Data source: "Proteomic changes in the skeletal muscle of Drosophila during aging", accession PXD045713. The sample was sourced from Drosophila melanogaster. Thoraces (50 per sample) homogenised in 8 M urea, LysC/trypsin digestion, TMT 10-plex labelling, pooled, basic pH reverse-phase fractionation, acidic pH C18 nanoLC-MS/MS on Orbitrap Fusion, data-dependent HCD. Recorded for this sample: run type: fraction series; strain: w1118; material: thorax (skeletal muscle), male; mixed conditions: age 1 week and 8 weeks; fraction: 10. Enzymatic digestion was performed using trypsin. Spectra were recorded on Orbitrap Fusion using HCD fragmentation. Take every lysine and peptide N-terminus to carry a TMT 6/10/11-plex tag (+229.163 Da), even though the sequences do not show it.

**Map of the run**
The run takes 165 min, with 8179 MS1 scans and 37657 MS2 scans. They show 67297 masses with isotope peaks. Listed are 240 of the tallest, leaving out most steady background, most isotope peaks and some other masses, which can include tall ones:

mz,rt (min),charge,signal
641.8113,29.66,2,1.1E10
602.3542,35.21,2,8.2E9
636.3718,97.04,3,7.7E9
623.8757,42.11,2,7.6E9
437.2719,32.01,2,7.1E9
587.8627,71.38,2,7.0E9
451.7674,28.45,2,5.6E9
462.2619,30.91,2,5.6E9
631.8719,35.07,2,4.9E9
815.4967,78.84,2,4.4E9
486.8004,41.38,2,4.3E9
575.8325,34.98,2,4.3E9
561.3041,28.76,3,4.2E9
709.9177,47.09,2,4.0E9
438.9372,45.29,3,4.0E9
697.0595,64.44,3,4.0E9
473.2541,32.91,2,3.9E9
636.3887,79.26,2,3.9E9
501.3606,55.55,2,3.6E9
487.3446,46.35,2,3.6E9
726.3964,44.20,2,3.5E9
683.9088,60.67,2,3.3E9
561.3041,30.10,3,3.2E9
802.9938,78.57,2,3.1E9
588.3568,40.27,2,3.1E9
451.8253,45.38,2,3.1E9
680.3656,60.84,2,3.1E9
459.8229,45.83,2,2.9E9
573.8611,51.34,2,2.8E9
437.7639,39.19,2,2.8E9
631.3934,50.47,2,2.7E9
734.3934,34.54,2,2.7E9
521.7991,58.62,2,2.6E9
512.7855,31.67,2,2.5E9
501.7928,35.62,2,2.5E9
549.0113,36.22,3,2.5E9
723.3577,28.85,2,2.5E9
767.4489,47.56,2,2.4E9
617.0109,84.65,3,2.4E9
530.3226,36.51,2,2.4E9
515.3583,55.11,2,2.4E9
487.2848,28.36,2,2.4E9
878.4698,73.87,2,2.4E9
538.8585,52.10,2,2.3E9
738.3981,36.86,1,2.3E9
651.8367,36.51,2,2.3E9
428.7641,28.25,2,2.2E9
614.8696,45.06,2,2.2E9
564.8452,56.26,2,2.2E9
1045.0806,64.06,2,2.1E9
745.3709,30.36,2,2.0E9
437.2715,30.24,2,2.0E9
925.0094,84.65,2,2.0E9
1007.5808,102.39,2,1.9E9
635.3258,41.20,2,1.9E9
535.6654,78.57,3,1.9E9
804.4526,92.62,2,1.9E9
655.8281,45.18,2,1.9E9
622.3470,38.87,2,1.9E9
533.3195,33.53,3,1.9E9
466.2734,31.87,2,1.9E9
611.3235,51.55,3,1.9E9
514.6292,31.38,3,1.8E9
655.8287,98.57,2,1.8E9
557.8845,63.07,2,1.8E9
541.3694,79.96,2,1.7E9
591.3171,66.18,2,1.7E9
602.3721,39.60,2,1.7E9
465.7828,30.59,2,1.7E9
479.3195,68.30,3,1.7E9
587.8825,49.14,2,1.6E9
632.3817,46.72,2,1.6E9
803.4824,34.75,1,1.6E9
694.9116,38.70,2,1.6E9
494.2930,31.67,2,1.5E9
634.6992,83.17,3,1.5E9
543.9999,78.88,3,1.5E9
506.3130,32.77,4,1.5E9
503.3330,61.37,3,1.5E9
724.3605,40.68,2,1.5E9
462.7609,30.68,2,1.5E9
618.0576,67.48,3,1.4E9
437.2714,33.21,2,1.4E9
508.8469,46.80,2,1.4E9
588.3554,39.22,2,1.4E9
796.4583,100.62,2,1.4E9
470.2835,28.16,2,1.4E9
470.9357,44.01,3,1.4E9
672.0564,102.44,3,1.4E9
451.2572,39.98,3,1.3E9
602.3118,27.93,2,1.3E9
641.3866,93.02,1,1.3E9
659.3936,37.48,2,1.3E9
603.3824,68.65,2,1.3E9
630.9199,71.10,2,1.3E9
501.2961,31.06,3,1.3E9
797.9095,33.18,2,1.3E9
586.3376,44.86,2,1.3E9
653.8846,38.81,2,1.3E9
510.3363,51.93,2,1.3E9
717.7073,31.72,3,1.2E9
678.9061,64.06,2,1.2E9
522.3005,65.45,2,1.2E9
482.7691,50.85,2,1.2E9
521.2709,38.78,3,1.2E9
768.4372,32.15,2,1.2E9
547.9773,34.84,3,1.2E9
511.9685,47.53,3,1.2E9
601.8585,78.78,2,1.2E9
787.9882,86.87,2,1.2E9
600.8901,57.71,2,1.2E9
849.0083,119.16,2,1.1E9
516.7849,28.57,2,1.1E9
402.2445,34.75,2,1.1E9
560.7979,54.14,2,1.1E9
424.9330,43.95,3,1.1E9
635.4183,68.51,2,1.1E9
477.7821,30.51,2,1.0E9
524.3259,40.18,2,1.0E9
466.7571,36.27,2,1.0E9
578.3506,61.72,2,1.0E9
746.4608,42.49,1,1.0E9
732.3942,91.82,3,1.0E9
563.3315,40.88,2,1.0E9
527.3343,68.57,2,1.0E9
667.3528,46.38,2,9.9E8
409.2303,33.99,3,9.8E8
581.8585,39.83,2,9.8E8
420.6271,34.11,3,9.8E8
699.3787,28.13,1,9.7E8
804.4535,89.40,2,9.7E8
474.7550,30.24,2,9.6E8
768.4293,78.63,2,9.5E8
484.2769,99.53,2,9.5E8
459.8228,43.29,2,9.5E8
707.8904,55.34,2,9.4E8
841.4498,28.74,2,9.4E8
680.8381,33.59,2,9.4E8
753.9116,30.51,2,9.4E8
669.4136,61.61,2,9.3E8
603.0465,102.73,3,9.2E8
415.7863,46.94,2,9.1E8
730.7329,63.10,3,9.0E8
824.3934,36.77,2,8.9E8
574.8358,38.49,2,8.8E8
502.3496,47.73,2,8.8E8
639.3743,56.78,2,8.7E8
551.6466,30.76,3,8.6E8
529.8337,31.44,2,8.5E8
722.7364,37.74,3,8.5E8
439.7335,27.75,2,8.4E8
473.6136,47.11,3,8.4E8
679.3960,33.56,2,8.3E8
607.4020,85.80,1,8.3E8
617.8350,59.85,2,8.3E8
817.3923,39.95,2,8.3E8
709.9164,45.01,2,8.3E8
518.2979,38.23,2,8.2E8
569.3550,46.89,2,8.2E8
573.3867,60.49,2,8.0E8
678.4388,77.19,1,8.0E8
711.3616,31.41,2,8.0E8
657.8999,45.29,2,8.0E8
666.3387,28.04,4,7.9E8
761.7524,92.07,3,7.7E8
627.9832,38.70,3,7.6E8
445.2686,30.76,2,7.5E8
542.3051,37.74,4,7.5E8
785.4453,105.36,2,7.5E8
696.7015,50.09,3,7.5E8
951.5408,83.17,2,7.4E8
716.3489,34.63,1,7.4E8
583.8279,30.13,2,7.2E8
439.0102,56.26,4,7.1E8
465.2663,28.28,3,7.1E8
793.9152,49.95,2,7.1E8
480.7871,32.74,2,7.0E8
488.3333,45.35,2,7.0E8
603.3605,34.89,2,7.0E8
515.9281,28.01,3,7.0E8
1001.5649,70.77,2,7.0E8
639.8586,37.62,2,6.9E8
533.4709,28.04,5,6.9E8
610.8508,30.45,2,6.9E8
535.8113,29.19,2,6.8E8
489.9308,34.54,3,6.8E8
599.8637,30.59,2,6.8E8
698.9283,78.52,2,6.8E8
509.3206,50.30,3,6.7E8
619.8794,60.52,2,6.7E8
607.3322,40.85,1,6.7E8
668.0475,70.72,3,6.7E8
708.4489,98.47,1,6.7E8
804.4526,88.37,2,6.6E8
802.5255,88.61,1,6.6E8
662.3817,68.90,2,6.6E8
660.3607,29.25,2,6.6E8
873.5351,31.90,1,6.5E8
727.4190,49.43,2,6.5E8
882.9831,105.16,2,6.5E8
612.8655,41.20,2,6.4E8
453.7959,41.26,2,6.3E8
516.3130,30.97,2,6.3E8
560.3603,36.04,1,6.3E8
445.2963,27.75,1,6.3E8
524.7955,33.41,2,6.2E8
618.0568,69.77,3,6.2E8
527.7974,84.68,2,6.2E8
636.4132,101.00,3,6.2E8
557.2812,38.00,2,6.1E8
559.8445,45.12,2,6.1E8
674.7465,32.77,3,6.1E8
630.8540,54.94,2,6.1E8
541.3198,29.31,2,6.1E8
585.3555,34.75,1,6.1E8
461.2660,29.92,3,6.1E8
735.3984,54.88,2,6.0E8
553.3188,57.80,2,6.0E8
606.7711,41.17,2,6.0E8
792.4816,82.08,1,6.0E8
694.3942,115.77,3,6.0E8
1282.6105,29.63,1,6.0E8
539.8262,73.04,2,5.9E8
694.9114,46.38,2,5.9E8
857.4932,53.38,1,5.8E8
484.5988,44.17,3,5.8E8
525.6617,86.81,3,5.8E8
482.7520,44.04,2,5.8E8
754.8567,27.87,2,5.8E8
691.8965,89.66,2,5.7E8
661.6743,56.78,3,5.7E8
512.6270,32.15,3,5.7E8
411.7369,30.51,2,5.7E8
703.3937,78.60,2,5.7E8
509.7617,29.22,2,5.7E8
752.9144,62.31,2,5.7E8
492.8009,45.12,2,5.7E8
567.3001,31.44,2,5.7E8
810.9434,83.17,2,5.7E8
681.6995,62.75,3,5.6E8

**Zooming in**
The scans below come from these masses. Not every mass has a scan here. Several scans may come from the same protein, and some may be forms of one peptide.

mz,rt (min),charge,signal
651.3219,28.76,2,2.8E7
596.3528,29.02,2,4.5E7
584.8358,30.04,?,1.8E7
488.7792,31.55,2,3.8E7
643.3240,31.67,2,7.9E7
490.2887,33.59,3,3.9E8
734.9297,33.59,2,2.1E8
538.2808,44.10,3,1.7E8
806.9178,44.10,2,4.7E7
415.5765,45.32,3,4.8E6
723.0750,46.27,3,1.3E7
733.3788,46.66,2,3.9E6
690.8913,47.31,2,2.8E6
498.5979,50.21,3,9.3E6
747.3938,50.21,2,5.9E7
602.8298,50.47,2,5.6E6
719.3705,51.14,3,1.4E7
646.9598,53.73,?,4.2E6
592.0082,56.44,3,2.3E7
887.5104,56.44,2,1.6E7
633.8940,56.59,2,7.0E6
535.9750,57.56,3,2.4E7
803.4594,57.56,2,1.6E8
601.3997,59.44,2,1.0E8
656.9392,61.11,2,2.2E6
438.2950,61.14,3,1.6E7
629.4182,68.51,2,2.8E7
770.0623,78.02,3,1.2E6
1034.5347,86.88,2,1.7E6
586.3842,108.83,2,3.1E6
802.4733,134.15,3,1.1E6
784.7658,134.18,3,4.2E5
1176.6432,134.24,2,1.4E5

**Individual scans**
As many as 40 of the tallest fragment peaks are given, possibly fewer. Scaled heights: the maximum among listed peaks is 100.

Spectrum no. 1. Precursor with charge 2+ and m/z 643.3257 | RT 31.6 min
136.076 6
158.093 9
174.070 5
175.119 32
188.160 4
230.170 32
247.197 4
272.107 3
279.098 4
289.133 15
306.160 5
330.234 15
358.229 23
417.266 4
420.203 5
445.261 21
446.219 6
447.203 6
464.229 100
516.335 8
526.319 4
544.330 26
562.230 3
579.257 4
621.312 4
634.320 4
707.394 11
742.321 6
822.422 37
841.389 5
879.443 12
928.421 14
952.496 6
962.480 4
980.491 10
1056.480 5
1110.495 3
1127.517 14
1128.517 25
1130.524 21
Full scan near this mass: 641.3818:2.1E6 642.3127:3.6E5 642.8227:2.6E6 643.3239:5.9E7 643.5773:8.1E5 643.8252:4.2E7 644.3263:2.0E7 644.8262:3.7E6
Assignment: QSVYDGTMR
Probability correct: 0.99
Alternative assignments: -
Source protein: Short stop, isoform H (shot, A1Z9J3)
Assignments: 175.12 is y1 | 306.16 is y2 | 464.23 is y4 | 579.26 is y5 | 742.32 is y6 | 841.39 is y7 | 928.42 is y8 | 358.23 is b1 | 445.26 is b2 | 544.33 is b3 | 707.39 is b4 | 822.42 is b5 | 879.44 is b6 | 980.49 is b7 | 158.09 is y1-NH3 | 289.13 is y2-NH3 | 446.22 is y4-H2O | 447.20 is y4-NH3 | 562.23 is y5-NH3 | 526.32 is b3-H2O | 962.48 is b7-H2O | 330.23 is a1 | 417.27 is a2 | 516.34 is a3 | 952.50 is a7 | 634.32 is precursor-H2O²⁺ | 279.10 is internal YD | 136.08 is imm(Y) | 230.17 is whole tag

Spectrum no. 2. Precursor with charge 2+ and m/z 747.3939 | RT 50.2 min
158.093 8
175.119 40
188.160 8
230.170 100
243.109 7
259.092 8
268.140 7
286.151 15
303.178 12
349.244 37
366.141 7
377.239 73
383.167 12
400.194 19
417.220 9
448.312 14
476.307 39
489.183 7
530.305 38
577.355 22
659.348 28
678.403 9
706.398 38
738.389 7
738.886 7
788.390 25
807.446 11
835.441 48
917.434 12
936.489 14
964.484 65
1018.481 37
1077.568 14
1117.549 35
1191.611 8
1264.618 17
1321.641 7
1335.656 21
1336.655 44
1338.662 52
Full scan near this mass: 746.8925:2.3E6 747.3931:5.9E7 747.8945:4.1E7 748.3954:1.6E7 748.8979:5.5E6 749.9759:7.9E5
Assignment: FVTEEELNQR
Probability correct: 0.99
Alternative assignments: -
Source protein: Tyrosine--tRNA ligase (TyrRS, Q9VV60)
Assignments: 175.12 is y1 | 303.18 is y2 | 417.22 is y3 | 530.31 is y4 | 659.35 is y5 | 788.39 is y6 | 917.43 is y7 | 1018.48 is y8 | 1117.55 is y9 | 377.24 is b1 | 476.31 is b2 | 577.36 is b3 | 706.40 is b4 | 835.44 is b5 | 964.48 is b6 | 1077.57 is b7 | 1191.61 is b8 | 158.09 is y1-NH3 | 286.15 is y2-NH3 | 400.19 is y3-NH3 | 349.24 is a1 | 448.31 is a2 | 678.40 is a4 | 807.45 is a5 | 936.49 is a6 | 738.39 is precursor-H2O²⁺ | 738.89 is precursor-NH3²⁺ | 243.11 is internal NQ | 259.09 is internal EE | 489.18 is internal TEEE | 230.17 is whole tag

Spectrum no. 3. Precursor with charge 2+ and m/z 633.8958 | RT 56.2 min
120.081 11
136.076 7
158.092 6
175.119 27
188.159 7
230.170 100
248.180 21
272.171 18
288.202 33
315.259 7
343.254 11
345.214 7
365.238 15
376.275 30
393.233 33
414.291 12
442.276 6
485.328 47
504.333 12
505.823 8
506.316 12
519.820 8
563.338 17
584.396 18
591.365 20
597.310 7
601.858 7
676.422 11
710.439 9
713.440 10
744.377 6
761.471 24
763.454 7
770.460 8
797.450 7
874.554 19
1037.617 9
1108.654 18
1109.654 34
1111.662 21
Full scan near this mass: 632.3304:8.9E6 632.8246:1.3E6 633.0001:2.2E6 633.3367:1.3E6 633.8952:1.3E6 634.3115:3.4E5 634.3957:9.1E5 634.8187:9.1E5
Assignment: YLGLSQK
Probability correct: 0.99
Alternative assignments: -
Source protein: FI17836p1 (Dmel\CG17111, Q9VCR4)
Assignments: 376.28 is y1 | 504.33 is y2 | 591.37 is y3 | 761.47 is y5 | 874.55 is y6 | 393.23 is b1 | 506.32 is b2 | 563.34 is b3 | 676.42 is b4 | 763.45 is b5 | 365.24 is a1 | 136.08 is imm(Y) | 230.17 is whole tag
Probably co-isolated: IAAVEGEEFM(+15.99)QQM(+15.99)R, 3+, precursor 633.97. Ions: 175.12 is y1 | 414.29 is b2 | 485.33 is b3 | 584.40 is b4 | 713.44 is b5 | 770.46 is b6

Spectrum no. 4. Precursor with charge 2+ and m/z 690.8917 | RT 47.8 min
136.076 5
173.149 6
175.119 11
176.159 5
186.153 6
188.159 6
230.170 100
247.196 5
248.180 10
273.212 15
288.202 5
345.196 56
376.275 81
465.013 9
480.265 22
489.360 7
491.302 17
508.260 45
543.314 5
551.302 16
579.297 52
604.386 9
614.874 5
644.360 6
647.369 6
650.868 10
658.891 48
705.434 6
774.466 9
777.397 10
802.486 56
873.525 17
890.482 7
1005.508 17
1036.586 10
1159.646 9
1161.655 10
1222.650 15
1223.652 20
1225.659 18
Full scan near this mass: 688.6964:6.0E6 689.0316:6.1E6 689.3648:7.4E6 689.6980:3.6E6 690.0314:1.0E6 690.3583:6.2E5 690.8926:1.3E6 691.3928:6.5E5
Assignment: DYAPTIDK
Probability correct: 0.99
Alternative assignments: -
Source protein: Short stop, isoform H (shot, A1Z9J3)
Assignments: 376.28 is y1 | 491.30 is y2 | 604.39 is y3 | 705.43 is y4 | 802.49 is y5 | 873.53 is y6 | 1036.59 is y7 | 345.20 is b1 | 508.26 is b2 | 579.30 is b3 | 777.40 is b5 | 890.48 is b6 | 1005.51 is b7 | 480.27 is a2 | 551.30 is a3 | 136.08 is imm(Y) | 230.17 is whole tag

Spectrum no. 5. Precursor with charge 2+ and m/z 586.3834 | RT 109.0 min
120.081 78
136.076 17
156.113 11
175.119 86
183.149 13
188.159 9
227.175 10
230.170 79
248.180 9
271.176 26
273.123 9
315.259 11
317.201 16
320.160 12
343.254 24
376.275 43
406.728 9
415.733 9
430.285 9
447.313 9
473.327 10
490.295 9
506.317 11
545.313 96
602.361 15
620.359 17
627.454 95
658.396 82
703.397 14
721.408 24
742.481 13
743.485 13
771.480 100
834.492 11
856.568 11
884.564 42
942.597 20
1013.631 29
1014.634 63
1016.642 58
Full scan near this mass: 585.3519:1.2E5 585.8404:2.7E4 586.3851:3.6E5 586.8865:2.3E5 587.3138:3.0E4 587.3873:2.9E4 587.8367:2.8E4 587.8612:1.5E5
Assignment: SLDLLILR
Probability correct: 0.99
Alternative assignments: -
Source protein: THO complex subunit 2 (tho2, E2QCS8)
Assignments: 175.12 is y1 | 627.45 is y5 | 742.48 is y6 | 317.20 is b1 | 430.29 is b2 | 545.31 is b3 | 658.40 is b4 | 771.48 is b5 | 884.56 is b6 | 271.18 is y2-NH3 | 743.49 is a5 | 856.57 is a6 | 227.18 is internal LL | 230.17 is whole tag

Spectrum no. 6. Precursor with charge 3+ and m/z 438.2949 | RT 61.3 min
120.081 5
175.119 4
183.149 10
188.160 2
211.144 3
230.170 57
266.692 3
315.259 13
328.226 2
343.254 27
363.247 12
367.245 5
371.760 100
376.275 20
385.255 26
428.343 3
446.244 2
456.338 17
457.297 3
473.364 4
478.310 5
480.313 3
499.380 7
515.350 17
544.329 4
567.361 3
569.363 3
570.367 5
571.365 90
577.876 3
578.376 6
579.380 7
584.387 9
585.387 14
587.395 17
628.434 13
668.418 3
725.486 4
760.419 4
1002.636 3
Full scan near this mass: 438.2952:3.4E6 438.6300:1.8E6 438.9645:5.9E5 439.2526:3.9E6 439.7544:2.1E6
Assignment: LLDPIRK
Probability correct: 0.99
Alternative assignments: -
Source protein: Tyrosine--tRNA ligase (TyrRS, Q9VV60)
Assignments: 376.28 is y1 | 266.69 is y2²⁺ | 371.76 is y4²⁺ | 343.25 is b1 | 456.34 is b2 | 571.37 is b3 | 668.42 is b4 | 515.35 is y2-NH3 | 628.43 is y3-NH3 | 725.49 is y4-NH3 | 363.25 is y4-NH3²⁺ | 315.26 is a1 | 428.34 is a2 | 183.15 is internal PI-CO | 211.14 is internal PI | 367.25 is internal PIR | 230.17 is whole tag

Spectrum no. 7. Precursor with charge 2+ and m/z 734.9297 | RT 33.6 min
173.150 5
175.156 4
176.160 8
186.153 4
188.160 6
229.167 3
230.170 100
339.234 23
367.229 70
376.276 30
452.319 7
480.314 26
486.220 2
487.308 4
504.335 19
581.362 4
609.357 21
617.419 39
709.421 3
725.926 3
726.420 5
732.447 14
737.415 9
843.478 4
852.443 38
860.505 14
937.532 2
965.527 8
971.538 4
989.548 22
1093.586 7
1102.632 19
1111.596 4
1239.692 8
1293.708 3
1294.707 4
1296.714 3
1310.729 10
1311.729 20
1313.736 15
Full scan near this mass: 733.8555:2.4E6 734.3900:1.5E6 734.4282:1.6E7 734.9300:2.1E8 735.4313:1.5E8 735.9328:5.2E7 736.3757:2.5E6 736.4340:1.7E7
Assignment: HIEQDLQK
Probability correct: 0.99
Alternative assignments: -
Source protein: Short stop, isoform H (shot, A1Z9J3)
Assignments: 376.28 is y1 | 504.34 is y2 | 617.42 is y3 | 732.45 is y4 | 860.51 is y5 | 989.55 is y6 | 1102.63 is y7 | 367.23 is b1 | 480.31 is b2 | 609.36 is b3 | 737.42 is b4 | 852.44 is b5 | 965.53 is b6 | 1093.59 is b7 | 487.31 is y2-NH3 | 843.48 is y5-NH3 | 971.54 is y6-H2O | 339.23 is a1 | 452.32 is a2 | 581.36 is a3 | 709.42 is a4 | 937.53 is a6 | 725.93 is precursor-H2O²⁺ | 726.42 is precursor-NH3²⁺ | 486.22 is internal IEQD | 230.17 is whole tag

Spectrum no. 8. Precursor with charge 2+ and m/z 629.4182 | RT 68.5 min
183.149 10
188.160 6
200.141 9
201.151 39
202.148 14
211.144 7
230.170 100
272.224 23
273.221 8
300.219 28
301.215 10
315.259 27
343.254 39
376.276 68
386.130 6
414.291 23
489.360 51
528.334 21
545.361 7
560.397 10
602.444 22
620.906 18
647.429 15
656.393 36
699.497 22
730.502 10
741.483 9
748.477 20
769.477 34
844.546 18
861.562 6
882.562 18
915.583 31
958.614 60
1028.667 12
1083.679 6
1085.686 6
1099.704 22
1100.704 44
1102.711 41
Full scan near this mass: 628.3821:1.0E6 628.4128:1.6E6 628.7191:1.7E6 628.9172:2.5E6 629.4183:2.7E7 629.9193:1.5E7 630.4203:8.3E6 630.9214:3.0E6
Assignment: LANQLLK
Probability correct: 0.99
Alternative assignments: -
Source protein: MIP13952p (CG31530-RA, D2NUL5)
Assignments: 376.28 is y1 | 489.36 is y2 | 602.44 is y3 | 730.50 is y4 | 844.55 is y5 | 915.58 is y6 | 343.25 is b1 | 414.29 is b2 | 528.33 is b3 | 656.39 is b4 | 769.48 is b5 | 882.56 is b6 | 315.26 is a1 | 741.48 is a5 | 620.91 is precursor-NH3²⁺ | 230.17 is whole tag

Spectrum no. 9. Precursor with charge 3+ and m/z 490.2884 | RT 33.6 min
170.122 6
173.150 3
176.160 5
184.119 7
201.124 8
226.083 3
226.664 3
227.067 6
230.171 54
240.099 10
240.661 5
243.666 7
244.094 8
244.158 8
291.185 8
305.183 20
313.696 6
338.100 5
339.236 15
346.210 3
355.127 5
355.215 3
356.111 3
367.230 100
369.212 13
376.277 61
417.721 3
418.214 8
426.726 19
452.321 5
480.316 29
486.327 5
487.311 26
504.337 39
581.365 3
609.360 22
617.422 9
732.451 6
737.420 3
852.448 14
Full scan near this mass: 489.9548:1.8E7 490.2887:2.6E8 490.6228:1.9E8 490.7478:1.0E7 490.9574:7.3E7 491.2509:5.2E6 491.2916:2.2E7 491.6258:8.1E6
Same neutral mass as scan 7, in a different charge state and at about the same time. The peaks in common include that scan's b2, b3, b4, b5, y1, y2, y3 and y4.
Assignment: HIEQDLQK
Probability correct: 0.99
Alternative assignments: -
Source protein: Short stop, isoform H (shot, A1Z9J3)
Assignments: 376.28 is y1 | 504.34 is y2 | 617.42 is y3 | 732.45 is y4 | 367.23 is b1 | 184.12 is b1²⁺ | 480.32 is b2 | 240.66 is b2²⁺ | 609.36 is b3 | 305.18 is b3²⁺ | 737.42 is b4 | 369.21 is b4²⁺ | 852.45 is b5 | 426.73 is b5²⁺ | 486.33 is y2-H2O | 487.31 is y2-NH3 | 244.16 is y2-NH3²⁺ | 417.72 is b5-H2O²⁺ | 418.21 is b5-NH3²⁺ | 339.24 is a1 | 452.32 is a2 | 581.37 is a3 | 244.09 is internal QD | 230.17 is whole tag

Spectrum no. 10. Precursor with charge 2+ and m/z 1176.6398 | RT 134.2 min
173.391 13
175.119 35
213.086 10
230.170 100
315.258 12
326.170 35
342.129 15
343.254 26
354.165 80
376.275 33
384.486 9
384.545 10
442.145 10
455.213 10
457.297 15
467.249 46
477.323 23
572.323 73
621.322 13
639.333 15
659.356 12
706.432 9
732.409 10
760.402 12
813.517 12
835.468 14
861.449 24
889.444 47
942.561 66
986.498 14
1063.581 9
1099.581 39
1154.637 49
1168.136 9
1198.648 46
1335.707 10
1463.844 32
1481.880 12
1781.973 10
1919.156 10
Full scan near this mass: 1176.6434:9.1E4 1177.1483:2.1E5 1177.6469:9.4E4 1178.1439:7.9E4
Assignment: LNDSTEPLVPDELALELVR
Probability correct: 0.90
Alternative assignments: -
Source protein: Dizzy isoform BI (dzy, B8Q6A6)
Assignments: 175.12 is y1 | 813.52 is y7 | 942.56 is y8 | 1154.64 is y10 | 1463.84 is y13 | 343.25 is b1 | 457.30 is b2 | 572.32 is b3 | 659.36 is b4 | 760.40 is b5 | 889.44 is b6 | 986.50 is b7 | 1099.58 is b8 | 1198.65 is b9 | 315.26 is a1 | 732.41 is a5 | 861.45 is a6 | 1168.14 is precursor-NH3²⁺ | 213.09 is internal PD | 342.13 is internal PDE | 455.21 is internal PDEL | 639.33 is internal PDELAL | 230.17 is whole tag

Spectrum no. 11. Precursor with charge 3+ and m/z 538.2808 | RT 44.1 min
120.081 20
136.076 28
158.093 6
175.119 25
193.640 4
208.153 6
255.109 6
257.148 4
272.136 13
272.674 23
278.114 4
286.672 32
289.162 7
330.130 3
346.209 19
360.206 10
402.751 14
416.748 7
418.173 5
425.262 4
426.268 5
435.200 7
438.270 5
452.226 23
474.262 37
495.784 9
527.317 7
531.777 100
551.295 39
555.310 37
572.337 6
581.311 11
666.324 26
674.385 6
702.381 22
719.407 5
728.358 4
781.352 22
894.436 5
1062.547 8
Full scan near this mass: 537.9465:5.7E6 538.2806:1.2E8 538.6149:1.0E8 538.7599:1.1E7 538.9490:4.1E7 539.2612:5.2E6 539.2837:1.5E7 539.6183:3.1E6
Assignment: RGEFLDDVYNR
Probability correct: 0.99
Alternative assignments: -
Source protein: Short stop, isoform H (shot, A1Z9J3)
Assignments: 175.12 is y1 | 289.16 is y2 | 452.23 is y3 | 551.30 is y4 | 666.32 is y5 | 781.35 is y6 | 894.44 is y7 | 193.64 is b1²⁺ | 572.34 is b3 | 286.67 is b3²⁺ | 719.41 is b4 | 360.21 is b4²⁺ | 416.75 is b5²⁺ | 474.26 is b6²⁺ | 1062.55 is b7 | 531.78 is b7²⁺ | 581.31 is b8²⁺ | 158.09 is y1-NH3 | 272.14 is y2-NH3 | 435.20 is y3-NH3 | 426.27 is b2-NH3 | 555.31 is b3-NH3 | 702.38 is b4-NH3 | 278.11 is internal YN | 330.13 is internal DDV | 120.08 is imm(F) | 136.08 is imm(Y)

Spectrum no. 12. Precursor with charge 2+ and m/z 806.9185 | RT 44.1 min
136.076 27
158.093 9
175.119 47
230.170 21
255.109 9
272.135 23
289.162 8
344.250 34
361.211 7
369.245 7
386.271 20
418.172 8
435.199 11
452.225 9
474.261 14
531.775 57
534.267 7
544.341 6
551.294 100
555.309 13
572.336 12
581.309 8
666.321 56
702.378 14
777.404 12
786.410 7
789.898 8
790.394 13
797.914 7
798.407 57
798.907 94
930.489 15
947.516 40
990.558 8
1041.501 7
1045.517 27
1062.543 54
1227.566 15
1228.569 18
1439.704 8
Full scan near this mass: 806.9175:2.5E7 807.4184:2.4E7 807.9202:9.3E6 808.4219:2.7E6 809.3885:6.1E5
The same neutral mass as scan 11, in a different charge state and at about the same time. Recurring here: that scan's b7, b7²⁺, b8²⁺, y1, y2, y3, y4 and y5.
Assignment: RGEFLDDVYNR
Probability correct: 0.99
Alternative assignments: -
Source protein: Short stop, isoform H (shot, A1Z9J3)
Assignments: 175.12 is y1 | 289.16 is y2 | 452.23 is y3 | 551.29 is y4 | 666.32 is y5 | 1041.50 is y8 | 1227.57 is y10 | 386.27 is b1 | 572.34 is b3 | 947.52 is b6 | 474.26 is b6²⁺ | 1062.54 is b7 | 531.78 is b7²⁺ | 581.31 is b8²⁺ | 158.09 is y1-NH3 | 272.14 is y2-NH3 | 435.20 is y3-NH3 | 534.27 is y4-NH3 | 555.31 is b3-NH3 | 702.38 is b4-NH3 | 930.49 is b6-NH3 | 1045.52 is b7-NH3 | 544.34 is a3 | 797.91 is precursor-H2O²⁺ | 798.41 is precursor-NH3²⁺ | 136.08 is imm(Y) | 230.17 is whole tag | 798.91 is precursor-NH3²⁺ isotope | 1228.57 is y10 isotope

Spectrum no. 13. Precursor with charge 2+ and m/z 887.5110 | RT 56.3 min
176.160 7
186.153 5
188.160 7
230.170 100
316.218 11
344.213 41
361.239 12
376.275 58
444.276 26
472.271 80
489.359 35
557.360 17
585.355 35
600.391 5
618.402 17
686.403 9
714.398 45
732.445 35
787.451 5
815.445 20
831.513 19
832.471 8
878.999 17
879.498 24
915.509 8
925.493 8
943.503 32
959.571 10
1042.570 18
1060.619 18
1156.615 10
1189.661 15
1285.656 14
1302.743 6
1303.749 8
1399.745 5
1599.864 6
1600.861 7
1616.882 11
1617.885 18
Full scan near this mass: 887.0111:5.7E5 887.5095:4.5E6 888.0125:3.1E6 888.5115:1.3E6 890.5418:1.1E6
Assignment: NQIETQVNELK
Probability correct: 0.99
Alternative assignments: -
Source protein: Complexin (cpx, Q8IPM8)
Assignments: 376.28 is y1 | 489.36 is y2 | 618.40 is y3 | 732.45 is y4 | 831.51 is y5 | 959.57 is y6 | 1060.62 is y7 | 1189.66 is y8 | 1302.74 is y9 | 344.21 is b1 | 472.27 is b2 | 585.36 is b3 | 714.40 is b4 | 815.45 is b5 | 943.50 is b6 | 1042.57 is b7 | 1156.62 is b8 | 1285.66 is b9 | 600.39 is y3-H2O | 925.49 is b6-H2O | 316.22 is a1 | 444.28 is a2 | 557.36 is a3 | 686.40 is a4 | 787.45 is a5 | 915.51 is a6 | 879.00 is precursor-NH3²⁺ | 230.17 is whole tag | 879.50 is precursor-NH3²⁺ isotope | 1303.75 is y9 isotope

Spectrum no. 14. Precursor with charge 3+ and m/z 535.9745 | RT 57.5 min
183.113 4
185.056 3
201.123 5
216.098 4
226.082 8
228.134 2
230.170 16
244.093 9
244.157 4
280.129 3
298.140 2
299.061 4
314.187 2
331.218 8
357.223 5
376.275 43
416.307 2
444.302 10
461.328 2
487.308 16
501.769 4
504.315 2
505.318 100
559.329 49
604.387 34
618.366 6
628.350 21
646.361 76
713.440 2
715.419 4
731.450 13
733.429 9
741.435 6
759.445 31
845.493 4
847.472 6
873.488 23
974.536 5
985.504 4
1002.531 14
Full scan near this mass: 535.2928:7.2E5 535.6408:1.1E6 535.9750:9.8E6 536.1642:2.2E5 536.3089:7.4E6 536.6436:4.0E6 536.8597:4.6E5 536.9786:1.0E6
Assignment: TIDSLNEVEK
Probability correct: 0.99
Alternative assignments: -
Source protein: 26S proteasome non-ATPase regulatory subunit 1 (Rpn2, Q9V3P6)
Assignments: 376.28 is y1 | 505.32 is y2 | 604.39 is y3 | 733.43 is y4 | 847.47 is y5 | 331.22 is b1 | 444.30 is b2 | 559.33 is b3 | 646.36 is b4 | 759.45 is b5 | 873.49 is b6 | 1002.53 is b7 | 487.31 is y2-H2O | 244.16 is y2-H2O²⁺ | 715.42 is y4-H2O | 628.35 is b4-H2O | 741.44 is b5-H2O | 985.50 is b7-NH3 | 416.31 is a2 | 618.37 is a4 | 731.45 is a5 | 845.49 is a6 | 974.54 is a7 | 183.11 is internal SL-H2O | 201.12 is internal SL | 216.10 is internal NE-CO | 226.08 is internal NE-H2O | 228.13 is internal LN | 244.09 is internal NE | 230.17 is whole tag

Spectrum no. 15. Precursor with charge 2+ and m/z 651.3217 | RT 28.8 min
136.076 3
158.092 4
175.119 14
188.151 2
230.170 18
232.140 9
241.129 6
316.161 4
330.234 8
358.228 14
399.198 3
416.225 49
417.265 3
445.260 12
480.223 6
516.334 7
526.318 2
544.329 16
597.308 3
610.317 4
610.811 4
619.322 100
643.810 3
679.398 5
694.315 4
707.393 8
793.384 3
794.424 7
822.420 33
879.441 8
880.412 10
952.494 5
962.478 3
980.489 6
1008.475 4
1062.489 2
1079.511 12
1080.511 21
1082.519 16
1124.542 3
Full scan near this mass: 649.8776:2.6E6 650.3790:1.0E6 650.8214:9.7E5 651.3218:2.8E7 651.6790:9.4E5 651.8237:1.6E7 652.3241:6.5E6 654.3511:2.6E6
Relative to scan 1, the neutral mass is about 15.99 Da heavier. Shared peaks include scan 1's b1, b2, b3, b4, b5, b6, b7 and y1. Shifted by that mass: scan 1's y4 to 480.22.
Assignment: QSVYDGTM(+15.99)R
Probability correct: 0.99
Alternative assignments: -
Source protein: Short stop, isoform H (shot, A1Z9J3)
Assignments: 175.12 is y1 | 480.22 is y4 | 358.23 is b1 | 445.26 is b2 | 544.33 is b3 | 707.39 is b4 | 822.42 is b5 | 879.44 is b6 | 980.49 is b7 | 158.09 is y1-NH3 | 416.23 is y4-CH4SO | 694.32 is y6-CH4SO | 793.38 is y7-CH4SO | 880.41 is y8-CH4SO | 526.32 is b3-H2O | 962.48 is b7-H2O | 330.23 is a1 | 417.27 is a2 | 516.33 is a3 | 679.40 is a4 | 794.42 is a5 | 952.49 is a7 | 619.32 is precursor-CH4SO²⁺ | 136.08 is imm(Y) | 230.17 is whole tag

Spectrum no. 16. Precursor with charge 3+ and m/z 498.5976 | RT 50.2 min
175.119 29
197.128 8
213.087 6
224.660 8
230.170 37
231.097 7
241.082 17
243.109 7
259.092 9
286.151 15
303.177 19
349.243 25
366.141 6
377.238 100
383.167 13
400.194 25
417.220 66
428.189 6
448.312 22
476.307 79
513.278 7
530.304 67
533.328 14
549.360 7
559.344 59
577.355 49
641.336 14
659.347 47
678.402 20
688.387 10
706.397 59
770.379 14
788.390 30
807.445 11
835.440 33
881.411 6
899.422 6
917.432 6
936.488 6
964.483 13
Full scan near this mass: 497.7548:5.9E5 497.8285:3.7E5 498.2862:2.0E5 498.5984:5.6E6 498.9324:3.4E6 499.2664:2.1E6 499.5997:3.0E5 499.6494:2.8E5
The same neutral mass as scan 2, in a different charge state and at about the same time. Recurring here: that scan's b6, y1, y2, y3, y4, y5, y6 and y7.
Assignment: FVTEEELNQR
Probability correct: 0.99
Alternative assignments: -
Source protein: Tyrosine--tRNA ligase (TyrRS, Q9VV60)
Assignments: 175.12 is y1 | 303.18 is y2 | 417.22 is y3 | 530.30 is y4 | 659.35 is y5 | 788.39 is y6 | 917.43 is y7 | 377.24 is b1 | 476.31 is b2 | 577.36 is b3 | 706.40 is b4 | 835.44 is b5 | 964.48 is b6 | 286.15 is y2-NH3 | 400.19 is y3-NH3 | 513.28 is y4-NH3 | 641.34 is y5-H2O | 770.38 is y6-H2O | 899.42 is y7-H2O | 559.34 is b3-H2O | 688.39 is b4-H2O | 349.24 is a1 | 448.31 is a2 | 549.36 is a3 | 678.40 is a4 | 807.45 is a5 | 936.49 is a6 | 213.09 is internal TE-H2O | 231.10 is internal TE | 241.08 is internal EE-H2O | 243.11 is internal NQ | 259.09 is internal EE | 230.17 is whole tag

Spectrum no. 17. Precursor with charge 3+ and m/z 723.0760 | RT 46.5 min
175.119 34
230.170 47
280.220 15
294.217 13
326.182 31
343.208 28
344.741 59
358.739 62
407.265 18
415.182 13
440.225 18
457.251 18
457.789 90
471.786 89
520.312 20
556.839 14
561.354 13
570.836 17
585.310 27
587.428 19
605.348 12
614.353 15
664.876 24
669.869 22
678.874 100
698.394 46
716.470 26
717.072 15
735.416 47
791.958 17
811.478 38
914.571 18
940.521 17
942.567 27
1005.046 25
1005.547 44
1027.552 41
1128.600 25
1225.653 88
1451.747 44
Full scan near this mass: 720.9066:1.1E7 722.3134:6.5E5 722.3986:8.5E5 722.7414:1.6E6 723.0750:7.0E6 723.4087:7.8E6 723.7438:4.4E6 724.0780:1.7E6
Assignment: KEPEPTSEILQNPAR
Probability correct: 0.99
Alternative assignments: -
Source protein: 26S proteasome non-ATPase regulatory subunit 1 (Rpn2, Q9V3P6)
Assignments: 175.12 is y1 | 343.21 is y3 | 457.25 is y4 | 585.31 is y5 | 698.39 is y6 | 811.48 is y7 | 940.52 is y8 | 1027.55 is y9 | 1128.60 is y10 | 1225.65 is y11 | 1451.75 is y13 | 587.43 is b1 | 294.22 is b1²⁺ | 716.47 is b2 | 358.74 is b2²⁺ | 407.27 is b3²⁺ | 942.57 is b4 | 471.79 is b4²⁺ | 520.31 is b5²⁺ | 570.84 is b6²⁺ | 614.35 is b7²⁺ | 678.87 is b8²⁺ | 735.42 is b9²⁺ | 791.96 is b10²⁺ | 326.18 is y3-NH3 | 440.23 is y4-NH3 | 605.35 is b7-H2O²⁺ | 669.87 is b8-H2O²⁺ | 914.57 is a4 | 717.07 is precursor-H2O³⁺ | 415.18 is internal EPTS | 230.17 is whole tag

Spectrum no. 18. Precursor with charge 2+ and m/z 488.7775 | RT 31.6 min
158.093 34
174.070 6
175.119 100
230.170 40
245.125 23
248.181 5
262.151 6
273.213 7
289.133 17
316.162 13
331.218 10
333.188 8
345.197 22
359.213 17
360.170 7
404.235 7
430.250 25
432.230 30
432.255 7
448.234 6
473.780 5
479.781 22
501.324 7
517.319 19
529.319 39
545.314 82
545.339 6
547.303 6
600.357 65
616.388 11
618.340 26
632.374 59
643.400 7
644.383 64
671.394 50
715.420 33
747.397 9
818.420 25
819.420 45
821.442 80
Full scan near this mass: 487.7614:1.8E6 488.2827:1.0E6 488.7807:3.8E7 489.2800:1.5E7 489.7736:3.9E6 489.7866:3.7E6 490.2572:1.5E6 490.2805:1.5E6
Assignment: EAVAAMR
Probability correct: 0.99
Alternative assignments: -
Source protein: Translation initiation factor eIF2B subunit alpha (eIF2Balpha, Q9VAD4)
Assignments: 175.12 is y1 | 448.23 is y4 | 547.30 is y5 | 618.34 is y6 | 359.21 is b1 | 430.25 is b2 | 529.32 is b3 | 600.36 is b4 | 671.39 is b5 | 158.09 is y1-NH3 | 289.13 is y2-NH3 | 360.17 is y3-NH3 | 331.22 is a1 | 501.32 is a3 | 643.40 is a5 | 230.17 is whole tag

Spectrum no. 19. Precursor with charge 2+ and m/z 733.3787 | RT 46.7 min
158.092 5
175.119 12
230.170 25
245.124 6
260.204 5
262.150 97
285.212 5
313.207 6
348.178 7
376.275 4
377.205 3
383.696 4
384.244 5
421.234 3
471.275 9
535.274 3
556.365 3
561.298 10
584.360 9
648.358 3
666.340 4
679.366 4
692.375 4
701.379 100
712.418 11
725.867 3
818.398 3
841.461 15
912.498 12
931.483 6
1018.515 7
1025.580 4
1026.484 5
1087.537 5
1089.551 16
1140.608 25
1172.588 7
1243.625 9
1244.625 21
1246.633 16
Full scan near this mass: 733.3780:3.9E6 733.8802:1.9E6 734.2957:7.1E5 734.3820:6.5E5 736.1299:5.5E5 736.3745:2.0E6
Assignment: M(+15.99)ASLQEALDSR
Probability correct: 0.99
Alternative assignments: -
Source protein: Short stop, isoform H (shot, A1Z9J3)
Assignments: 175.12 is y1 | 262.15 is y2 | 561.30 is y5 | 818.40 is y7 | 931.48 is y8 | 1018.52 is y9 | 1089.55 is y10 | 377.21 is b1 | 535.27 is b3 | 648.36 is b4 | 158.09 is y1-NH3 | 245.12 is y2-NH3 | 384.24 is b2-CH4SO | 471.28 is b3-CH4SO | 584.36 is b4-CH4SO | 712.42 is b5-CH4SO | 841.46 is b6-CH4SO | 912.50 is b7-CH4SO | 1025.58 is b8-CH4SO | 1140.61 is b9-CH4SO | 701.38 is precursor-CH4SO²⁺ | 230.17 is whole tag

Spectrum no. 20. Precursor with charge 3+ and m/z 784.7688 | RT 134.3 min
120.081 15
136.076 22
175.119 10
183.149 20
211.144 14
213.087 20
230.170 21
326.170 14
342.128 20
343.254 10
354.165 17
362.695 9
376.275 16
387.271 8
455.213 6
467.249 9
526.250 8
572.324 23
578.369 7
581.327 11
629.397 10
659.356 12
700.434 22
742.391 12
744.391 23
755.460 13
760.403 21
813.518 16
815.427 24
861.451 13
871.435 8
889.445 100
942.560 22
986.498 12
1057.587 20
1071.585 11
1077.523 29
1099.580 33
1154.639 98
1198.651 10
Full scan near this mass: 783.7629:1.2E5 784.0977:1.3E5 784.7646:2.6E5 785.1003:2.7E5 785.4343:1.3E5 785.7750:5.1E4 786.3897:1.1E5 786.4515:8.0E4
Same neutral mass as scan 10, at another charge and at about the same time. Recurring here: that scan's b6, b7, b8, b9, y1, y7, y8 and y10.
Assignment: LNDSTEPLVPDELALELVR
Probability correct: 0.99
Alternative assignments: -
Source protein: Dizzy isoform BI (dzy, B8Q6A6)
Assignments: 175.12 is y1 | 387.27 is y3 | 629.40 is y5 | 700.43 is y6 | 813.52 is y7 | 942.56 is y8 | 1057.59 is y9 | 1154.64 is y10 | 343.25 is b1 | 572.32 is b3 | 659.36 is b4 | 760.40 is b5 | 889.45 is b6 | 986.50 is b7 | 1099.58 is b8 | 1198.65 is b9 | 742.39 is b5-H2O | 871.44 is b6-H2O | 861.45 is a6 | 1071.59 is a8 | 183.15 is internal PL-CO | 211.14 is internal PL | 213.09 is internal PD | 342.13 is internal PDE | 455.21 is internal PDEL | 526.25 is internal PDELA | 230.17 is whole tag

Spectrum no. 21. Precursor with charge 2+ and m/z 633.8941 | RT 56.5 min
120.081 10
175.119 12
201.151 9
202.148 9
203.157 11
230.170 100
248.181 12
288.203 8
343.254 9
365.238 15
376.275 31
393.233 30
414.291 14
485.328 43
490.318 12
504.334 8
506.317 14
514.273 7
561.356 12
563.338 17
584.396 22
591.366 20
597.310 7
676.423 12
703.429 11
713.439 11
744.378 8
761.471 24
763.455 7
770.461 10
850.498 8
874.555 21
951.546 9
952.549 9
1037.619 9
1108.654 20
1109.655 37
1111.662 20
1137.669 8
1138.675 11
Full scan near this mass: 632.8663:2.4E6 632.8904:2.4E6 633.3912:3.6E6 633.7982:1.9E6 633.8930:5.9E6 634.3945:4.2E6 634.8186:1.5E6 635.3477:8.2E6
Same precursor as scan 3 and at about the same time. Recurring here: that scan's b3, b4, b5, y1, y2, y3, y5 and y6.
Assignment: YLGLSQK
Probability correct: 0.99
Alternative assignments: -
Source protein: FI17836p1 (Dmel\CG17111, Q9VCR4)
Assignments: 376.28 is y1 | 504.33 is y2 | 591.37 is y3 | 761.47 is y5 | 874.56 is y6 | 393.23 is b1 | 506.32 is b2 | 563.34 is b3 | 676.42 is b4 | 763.46 is b5 | 365.24 is a1 | 230.17 is whole tag
Probably co-isolated: IAAVEGEEFM(+15.99)QQM(+15.99)R, 3+, precursor 633.97. Ions: 175.12 is y1 | 414.29 is b2 | 485.33 is b3 | 584.40 is b4 | 713.44 is b5 | 770.46 is b6

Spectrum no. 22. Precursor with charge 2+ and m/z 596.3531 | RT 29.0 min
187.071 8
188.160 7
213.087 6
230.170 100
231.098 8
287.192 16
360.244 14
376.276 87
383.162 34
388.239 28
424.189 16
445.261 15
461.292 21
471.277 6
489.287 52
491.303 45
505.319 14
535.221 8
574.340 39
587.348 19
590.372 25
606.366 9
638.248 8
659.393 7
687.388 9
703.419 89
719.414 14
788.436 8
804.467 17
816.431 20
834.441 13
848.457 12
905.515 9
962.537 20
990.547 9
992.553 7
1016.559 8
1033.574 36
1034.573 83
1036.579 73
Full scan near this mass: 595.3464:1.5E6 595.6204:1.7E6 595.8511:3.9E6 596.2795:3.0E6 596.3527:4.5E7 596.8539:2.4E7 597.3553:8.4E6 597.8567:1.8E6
Assignment: GTTPTEK
Probability correct: 0.99
Alternative assignments: -
Source protein: Short stop, isoform H (shot, A1Z9J3)
Assignments: 376.28 is y1 | 505.32 is y2 | 606.37 is y3 | 703.42 is y4 | 804.47 is y5 | 905.52 is y6 | 287.19 is b1 | 388.24 is b2 | 489.29 is b3 | 687.39 is b5 | 816.43 is b6 | 471.28 is b3-H2O | 360.24 is a2 | 461.29 is a3 | 659.39 is a5 | 788.44 is a6 | 587.35 is precursor-H2O²⁺ | 213.09 is internal TE-H2O | 231.10 is internal TE | 230.17 is whole tag

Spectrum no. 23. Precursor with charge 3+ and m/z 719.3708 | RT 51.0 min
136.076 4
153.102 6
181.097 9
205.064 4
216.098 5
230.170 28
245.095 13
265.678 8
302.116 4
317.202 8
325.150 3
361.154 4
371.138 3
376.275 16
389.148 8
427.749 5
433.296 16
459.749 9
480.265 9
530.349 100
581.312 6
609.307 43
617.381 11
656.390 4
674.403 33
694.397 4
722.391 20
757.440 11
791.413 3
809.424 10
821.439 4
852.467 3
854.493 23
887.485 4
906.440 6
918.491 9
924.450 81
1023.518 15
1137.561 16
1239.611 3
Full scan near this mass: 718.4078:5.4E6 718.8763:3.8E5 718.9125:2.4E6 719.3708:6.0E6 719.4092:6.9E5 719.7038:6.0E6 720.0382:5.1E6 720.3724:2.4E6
Assignment: SYELSDVNTPM(+15.99)GSPGK
Probability correct: 0.99
Alternative assignments: -
Source protein: TEP1-F (Tep3, Q9VLY7)
Assignments: 376.28 is y1 | 433.30 is y2 | 530.35 is y3 | 265.68 is y3²⁺ | 617.38 is y4 | 674.40 is y5 | 821.44 is y6 | 918.49 is y7 | 459.75 is y7²⁺ | 317.20 is b1 | 480.27 is b2 | 609.31 is b3 | 722.39 is b4 | 809.42 is b5 | 924.45 is b6 | 1023.52 is b7 | 1137.56 is b8 | 656.39 is y5-H2O | 757.44 is y6-CH4SO | 854.49 is y7-CH4SO | 427.75 is y7-CH4SO²⁺ | 791.41 is b5-H2O | 906.44 is b6-H2O | 581.31 is a3 | 694.40 is a4 | 205.06 is internal M(+15.99)G | 216.10 is internal NT | 245.10 is internal PM(+15.99) | 302.12 is internal PM(+15.99)G | 389.15 is internal PM(+15.99)GS | 136.08 is imm(Y) | 230.17 is whole tag

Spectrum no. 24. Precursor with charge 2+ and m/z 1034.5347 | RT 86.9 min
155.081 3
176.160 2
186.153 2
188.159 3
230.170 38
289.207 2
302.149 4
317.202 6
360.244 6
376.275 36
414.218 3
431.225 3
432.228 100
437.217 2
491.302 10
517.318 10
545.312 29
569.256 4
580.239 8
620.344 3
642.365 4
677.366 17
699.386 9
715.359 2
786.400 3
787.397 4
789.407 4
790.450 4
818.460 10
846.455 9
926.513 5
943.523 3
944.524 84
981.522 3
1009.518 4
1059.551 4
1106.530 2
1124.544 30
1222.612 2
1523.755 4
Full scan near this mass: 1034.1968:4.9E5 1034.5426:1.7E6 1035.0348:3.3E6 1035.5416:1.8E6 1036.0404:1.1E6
Assignment: SDLPGFYDPGIGEDK
Probability correct: 0.99
Alternative assignments: -
Source protein: LD27406p (Dmel\CG8531, Q7K0W1)
Assignments: 376.28 is y1 | 491.30 is y2 | 620.34 is y3 | 677.37 is y4 | 790.45 is y5 | 944.52 is y7 | 1059.55 is y8 | 1222.61 is y9 | 1523.76 is y12 | 317.20 is b1 | 432.23 is b2 | 545.31 is b3 | 642.37 is b4 | 699.39 is b5 | 846.46 is b6 | 1009.52 is b7 | 1124.54 is b8 | 926.51 is y7-H2O | 414.22 is b2-H2O | 1106.53 is b8-H2O | 289.21 is a1 | 517.32 is a3 | 818.46 is a6 | 981.52 is a7 | 155.08 is internal PG | 302.15 is internal PGF | 569.26 is internal PGIGED | 580.24 is internal PGFYD | 230.17 is whole tag

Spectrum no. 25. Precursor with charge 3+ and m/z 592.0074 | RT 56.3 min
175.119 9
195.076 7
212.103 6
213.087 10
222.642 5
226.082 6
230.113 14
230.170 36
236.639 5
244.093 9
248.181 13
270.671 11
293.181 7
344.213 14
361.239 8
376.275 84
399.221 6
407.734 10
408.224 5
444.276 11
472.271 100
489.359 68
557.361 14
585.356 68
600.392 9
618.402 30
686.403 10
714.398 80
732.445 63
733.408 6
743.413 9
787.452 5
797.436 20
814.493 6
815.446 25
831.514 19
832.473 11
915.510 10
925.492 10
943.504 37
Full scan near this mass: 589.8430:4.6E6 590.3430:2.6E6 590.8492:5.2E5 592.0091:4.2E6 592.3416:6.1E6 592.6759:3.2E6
The same neutral mass as scan 13, at another charge and at about the same time. The peaks in common include that scan's b4, b5, b6, y1, y2, y3, y4 and y5.
Assignment: NQIETQVNELK
Probability correct: 0.99
Alternative assignments: -
Source protein: Complexin (cpx, Q8IPM8)
Assignments: 376.28 is y1 | 489.36 is y2 | 618.40 is y3 | 732.45 is y4 | 831.51 is y5 | 344.21 is b1 | 472.27 is b2 | 585.36 is b3 | 714.40 is b4 | 815.45 is b5 | 943.50 is b6 | 600.39 is y3-H2O | 814.49 is y5-NH3 | 797.44 is b5-H2O | 925.49 is b6-H2O | 444.28 is a2 | 557.36 is a3 | 686.40 is a4 | 787.45 is a5 | 915.51 is a6 | 212.10 is internal TQ-H2O | 226.08 is internal NE-H2O | 230.11 is internal TQ | 244.09 is internal NE | 230.17 is whole tag

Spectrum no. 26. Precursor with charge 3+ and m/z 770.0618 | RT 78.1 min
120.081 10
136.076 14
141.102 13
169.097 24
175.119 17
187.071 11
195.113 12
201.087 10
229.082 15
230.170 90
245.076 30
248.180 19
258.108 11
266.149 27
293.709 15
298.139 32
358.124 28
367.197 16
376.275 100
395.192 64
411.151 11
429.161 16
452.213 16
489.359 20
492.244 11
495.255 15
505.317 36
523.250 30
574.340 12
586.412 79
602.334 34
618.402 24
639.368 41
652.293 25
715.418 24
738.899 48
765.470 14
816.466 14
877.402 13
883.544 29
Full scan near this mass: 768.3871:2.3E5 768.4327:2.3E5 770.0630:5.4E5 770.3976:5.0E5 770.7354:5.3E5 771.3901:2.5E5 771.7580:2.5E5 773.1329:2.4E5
Assignment: ESGVITM(+15.99)SNTDYFIEK
Probability correct: 0.90
Alternative assignments: -
Source protein: TEP1-F (Tep3, Q9VLY7)
Assignments: 376.28 is y1 | 505.32 is y2 | 618.40 is y3 | 765.47 is y4 | 602.33 is b4 | 715.42 is b5 | 816.47 is b6 | 574.34 is a4 | 120.08 is imm(F) | 136.08 is imm(Y) | 230.17 is whole tag

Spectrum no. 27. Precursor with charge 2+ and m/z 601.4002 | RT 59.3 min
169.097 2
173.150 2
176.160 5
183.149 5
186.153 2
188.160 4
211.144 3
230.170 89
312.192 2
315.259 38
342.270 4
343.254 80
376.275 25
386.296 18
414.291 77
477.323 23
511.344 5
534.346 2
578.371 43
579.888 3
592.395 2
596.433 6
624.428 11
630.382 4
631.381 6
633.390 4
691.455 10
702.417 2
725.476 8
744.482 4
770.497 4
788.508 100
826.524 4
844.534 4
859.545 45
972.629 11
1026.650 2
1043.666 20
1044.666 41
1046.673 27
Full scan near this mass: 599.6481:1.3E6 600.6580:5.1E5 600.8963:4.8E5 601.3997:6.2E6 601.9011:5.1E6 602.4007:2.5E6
Assignment: LAPITTK
Probability correct: 0.99
Alternative assignments: -
Source protein: 26-29kD-proteinase (CtsK1, Q9V3U6)
Assignments: 376.28 is y1 | 477.32 is y2 | 578.37 is y3 | 691.46 is y4 | 788.51 is y5 | 859.55 is y6 | 343.25 is b1 | 414.29 is b2 | 511.34 is b3 | 624.43 is b4 | 725.48 is b5 | 826.52 is b6 | 770.50 is y5-H2O | 315.26 is a1 | 386.30 is a2 | 596.43 is a4 | 592.40 is precursor-H2O²⁺ | 169.10 is internal AP | 183.15 is internal PI-CO | 211.14 is internal PI | 312.19 is internal PIT | 230.17 is whole tag

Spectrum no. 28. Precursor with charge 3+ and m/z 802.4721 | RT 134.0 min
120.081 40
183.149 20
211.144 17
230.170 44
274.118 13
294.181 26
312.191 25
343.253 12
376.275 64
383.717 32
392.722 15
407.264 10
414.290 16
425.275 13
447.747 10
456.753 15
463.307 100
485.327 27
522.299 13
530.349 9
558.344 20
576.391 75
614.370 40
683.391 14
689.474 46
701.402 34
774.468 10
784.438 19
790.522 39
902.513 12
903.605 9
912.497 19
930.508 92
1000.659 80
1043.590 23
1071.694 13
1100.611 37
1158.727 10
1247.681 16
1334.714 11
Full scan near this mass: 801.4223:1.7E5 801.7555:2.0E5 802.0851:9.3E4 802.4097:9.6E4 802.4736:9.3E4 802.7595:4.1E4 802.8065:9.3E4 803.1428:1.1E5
Assignment: LAAESTQLGFSAPLTLISK
Probability correct: 0.99
Alternative assignments: -
Source protein: Ubiquitin-protein ligase E3C (Dmel\CG3356, Q9W196)
Assignments: 376.28 is y1 | 463.31 is y2 | 576.39 is y3 | 689.47 is y4 | 790.52 is y5 | 903.61 is y6 | 1000.66 is y7 | 1071.69 is y8 | 1158.73 is y9 | 343.25 is b1 | 414.29 is b2 | 485.33 is b3 | 614.37 is b4 | 701.40 is b5 | 930.51 is b7 | 1043.59 is b8 | 1100.61 is b9 | 1247.68 is b10 | 1334.71 is b11 | 683.39 is b5-H2O | 784.44 is b6-H2O | 912.50 is b7-H2O | 902.51 is a7 | 183.15 is internal PL-CO | 211.14 is internal PL | 294.18 is internal PLT-H2O | 312.19 is internal PLT | 425.28 is internal PLTL | 120.08 is imm(F) | 230.17 is whole tag

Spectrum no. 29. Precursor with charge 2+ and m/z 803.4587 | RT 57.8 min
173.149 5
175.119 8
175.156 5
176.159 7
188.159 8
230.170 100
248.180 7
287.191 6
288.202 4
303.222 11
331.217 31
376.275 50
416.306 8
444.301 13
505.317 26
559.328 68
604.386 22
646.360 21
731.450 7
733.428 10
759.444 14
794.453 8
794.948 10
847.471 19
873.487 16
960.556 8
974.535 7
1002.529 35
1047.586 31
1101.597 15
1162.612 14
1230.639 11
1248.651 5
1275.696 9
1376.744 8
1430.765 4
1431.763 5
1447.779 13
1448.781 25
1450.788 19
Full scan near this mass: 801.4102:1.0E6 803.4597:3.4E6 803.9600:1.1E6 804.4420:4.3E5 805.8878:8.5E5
Same neutral mass as scan 14, at another charge and at about the same time. Shared peaks include scan 14's b5, b6, b7, y1, y2, y3, y4 and y5.
Assignment: TIDSLNEVEK
Probability correct: 0.99
Alternative assignments: -
Source protein: 26S proteasome non-ATPase regulatory subunit 1 (Rpn2, Q9V3P6)
Assignments: 376.28 is y1 | 505.32 is y2 | 604.39 is y3 | 733.43 is y4 | 847.47 is y5 | 960.56 is y6 | 1047.59 is y7 | 1162.61 is y8 | 1275.70 is y9 | 331.22 is b1 | 444.30 is b2 | 559.33 is b3 | 646.36 is b4 | 759.44 is b5 | 873.49 is b6 | 1002.53 is b7 | 1101.60 is b8 | 1230.64 is b9 | 303.22 is a1 | 416.31 is a2 | 731.45 is a5 | 974.54 is a7 | 794.45 is precursor-H2O²⁺ | 794.95 is precursor-NH3²⁺ | 230.17 is whole tag

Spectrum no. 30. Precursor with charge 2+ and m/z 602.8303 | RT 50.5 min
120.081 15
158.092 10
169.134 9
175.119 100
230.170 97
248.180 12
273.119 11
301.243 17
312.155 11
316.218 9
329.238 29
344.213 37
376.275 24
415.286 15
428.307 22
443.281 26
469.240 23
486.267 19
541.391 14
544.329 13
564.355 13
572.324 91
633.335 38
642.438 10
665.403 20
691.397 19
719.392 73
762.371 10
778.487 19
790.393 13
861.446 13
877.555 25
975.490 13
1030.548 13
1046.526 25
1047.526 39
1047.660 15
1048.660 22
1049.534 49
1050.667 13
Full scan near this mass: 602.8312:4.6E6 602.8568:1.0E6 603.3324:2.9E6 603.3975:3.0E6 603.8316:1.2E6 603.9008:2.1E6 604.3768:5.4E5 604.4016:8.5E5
Assignment: NVEFPVDR
Probability correct: 0.99
Alternative assignments: -
Source protein: LD23870p (RnpS1, Q9VHC0)
Assignments: 175.12 is y1 | 486.27 is y4 | 633.34 is y5 | 762.37 is y6 | 861.45 is y7 | 344.21 is b1 | 443.28 is b2 | 572.32 is b3 | 719.39 is b4 | 1030.55 is b7 | 158.09 is y1-NH3 | 273.12 is y2-NH3 | 469.24 is y4-NH3 | 316.22 is a1 | 415.29 is a2 | 544.33 is a3 | 691.40 is a4 | 312.16 is internal PVD | 120.08 is imm(F) | 230.17 is whole tag
Probably co-isolated: VVLTSTK, 2+, precursor 603.40. Ions: 376.28 is y1 | 428.31 is b2 | 541.39 is b3 | 564.36 is y3 | 642.44 is b4 | 665.40 is y4 | 778.49 is y5 | 877.56 is y6

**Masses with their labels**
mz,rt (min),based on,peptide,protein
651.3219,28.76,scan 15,QSVYDGTM(+15.99)R,shot
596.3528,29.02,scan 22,GTTPTEK,shot
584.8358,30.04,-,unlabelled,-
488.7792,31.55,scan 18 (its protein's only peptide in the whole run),EAVAAMR,eIF2Balpha (rests on one peptide)
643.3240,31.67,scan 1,QSVYDGTMR,shot
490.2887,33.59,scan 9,HIEQDLQK,shot
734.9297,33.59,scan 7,HIEQDLQK,shot
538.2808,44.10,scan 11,RGEFLDDVYNR,shot
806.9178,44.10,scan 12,RGEFLDDVYNR,shot
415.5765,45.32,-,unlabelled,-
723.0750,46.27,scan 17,KEPEPTSEILQNPAR,Rpn2
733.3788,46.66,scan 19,M(+15.99)ASLQEALDSR,shot
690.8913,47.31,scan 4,DYAPTIDK,shot
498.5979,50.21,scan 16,FVTEEELNQR,TyrRS
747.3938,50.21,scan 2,FVTEEELNQR,TyrRS
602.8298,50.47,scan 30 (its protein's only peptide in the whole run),NVEFPVDR,RnpS1 (rests on one peptide)
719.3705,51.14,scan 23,SYELSDVNTPM(+15.99)GSPGK,Tep3
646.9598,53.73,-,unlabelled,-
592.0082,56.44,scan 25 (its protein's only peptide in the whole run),NQIETQVNELK,cpx (rests on one peptide)
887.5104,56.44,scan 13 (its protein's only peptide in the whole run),NQIETQVNELK,cpx (rests on one peptide)
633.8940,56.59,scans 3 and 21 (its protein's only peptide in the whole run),YLGLSQK,FI17836p1 (Q9VCR4) (rests on one peptide)
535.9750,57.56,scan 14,TIDSLNEVEK,Rpn2
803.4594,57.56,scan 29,TIDSLNEVEK,Rpn2
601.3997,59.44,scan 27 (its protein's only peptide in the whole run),LAPITTK,CtsK1 (rests on one peptide)
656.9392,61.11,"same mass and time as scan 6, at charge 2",LLDPIRK,TyrRS
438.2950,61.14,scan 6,LLDPIRK,TyrRS
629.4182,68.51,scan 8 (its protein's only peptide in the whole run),LANQLLK,MIP13952p (D2NUL5) (rests on one peptide)
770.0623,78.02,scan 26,ESGVITM(+15.99)SNTDYFIEK,Tep3
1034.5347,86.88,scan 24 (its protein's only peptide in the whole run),SDLPGFYDPGIGEDK,LD27406p (Q7K0W1) (rests on one peptide)
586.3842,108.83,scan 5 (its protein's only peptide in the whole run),SLDLLILR,tho2 (rests on one peptide)
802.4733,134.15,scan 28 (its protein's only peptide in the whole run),LAAESTQLGFSAPLTLISK,Ubiquitin-protein ligase E3C (Q9W196) (rests on one peptide)
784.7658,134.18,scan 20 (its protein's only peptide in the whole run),LNDSTEPLVPDELALELVR,dzy (rests on one peptide)
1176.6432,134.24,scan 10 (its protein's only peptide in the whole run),LNDSTEPLVPDELALELVR,dzy (rests on one peptide)

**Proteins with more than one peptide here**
- Scans 1, 4, 7, 9, 11, 12, 15, 19 and 22: 6 peptides of Short stop, isoform H (shot, A1Z9J3). These scans cover residues 5405-5415, 5430-5440, 5572-5579, 7914-7922, 8014-8021 and 8793-8799 of its 8805 residues.
- Scans 2, 6 and 16: 2 peptides of Tyrosine--tRNA ligase (TyrRS, Q9VV60). These scans cover residues 322-328 and 408-417 of its 525 residues.
- Scans 14, 17 and 29: 2 peptides of 26S proteasome non-ATPase regulatory subunit 1 (Rpn2, Q9V3P6). These scans cover residues 322-331 and 936-950 of its 1020 residues.
- Scans 23 and 26: 2 peptides of TEP1-F (Tep3, Q9VLY7). These scans cover residues 595-626 of its 1469 residues.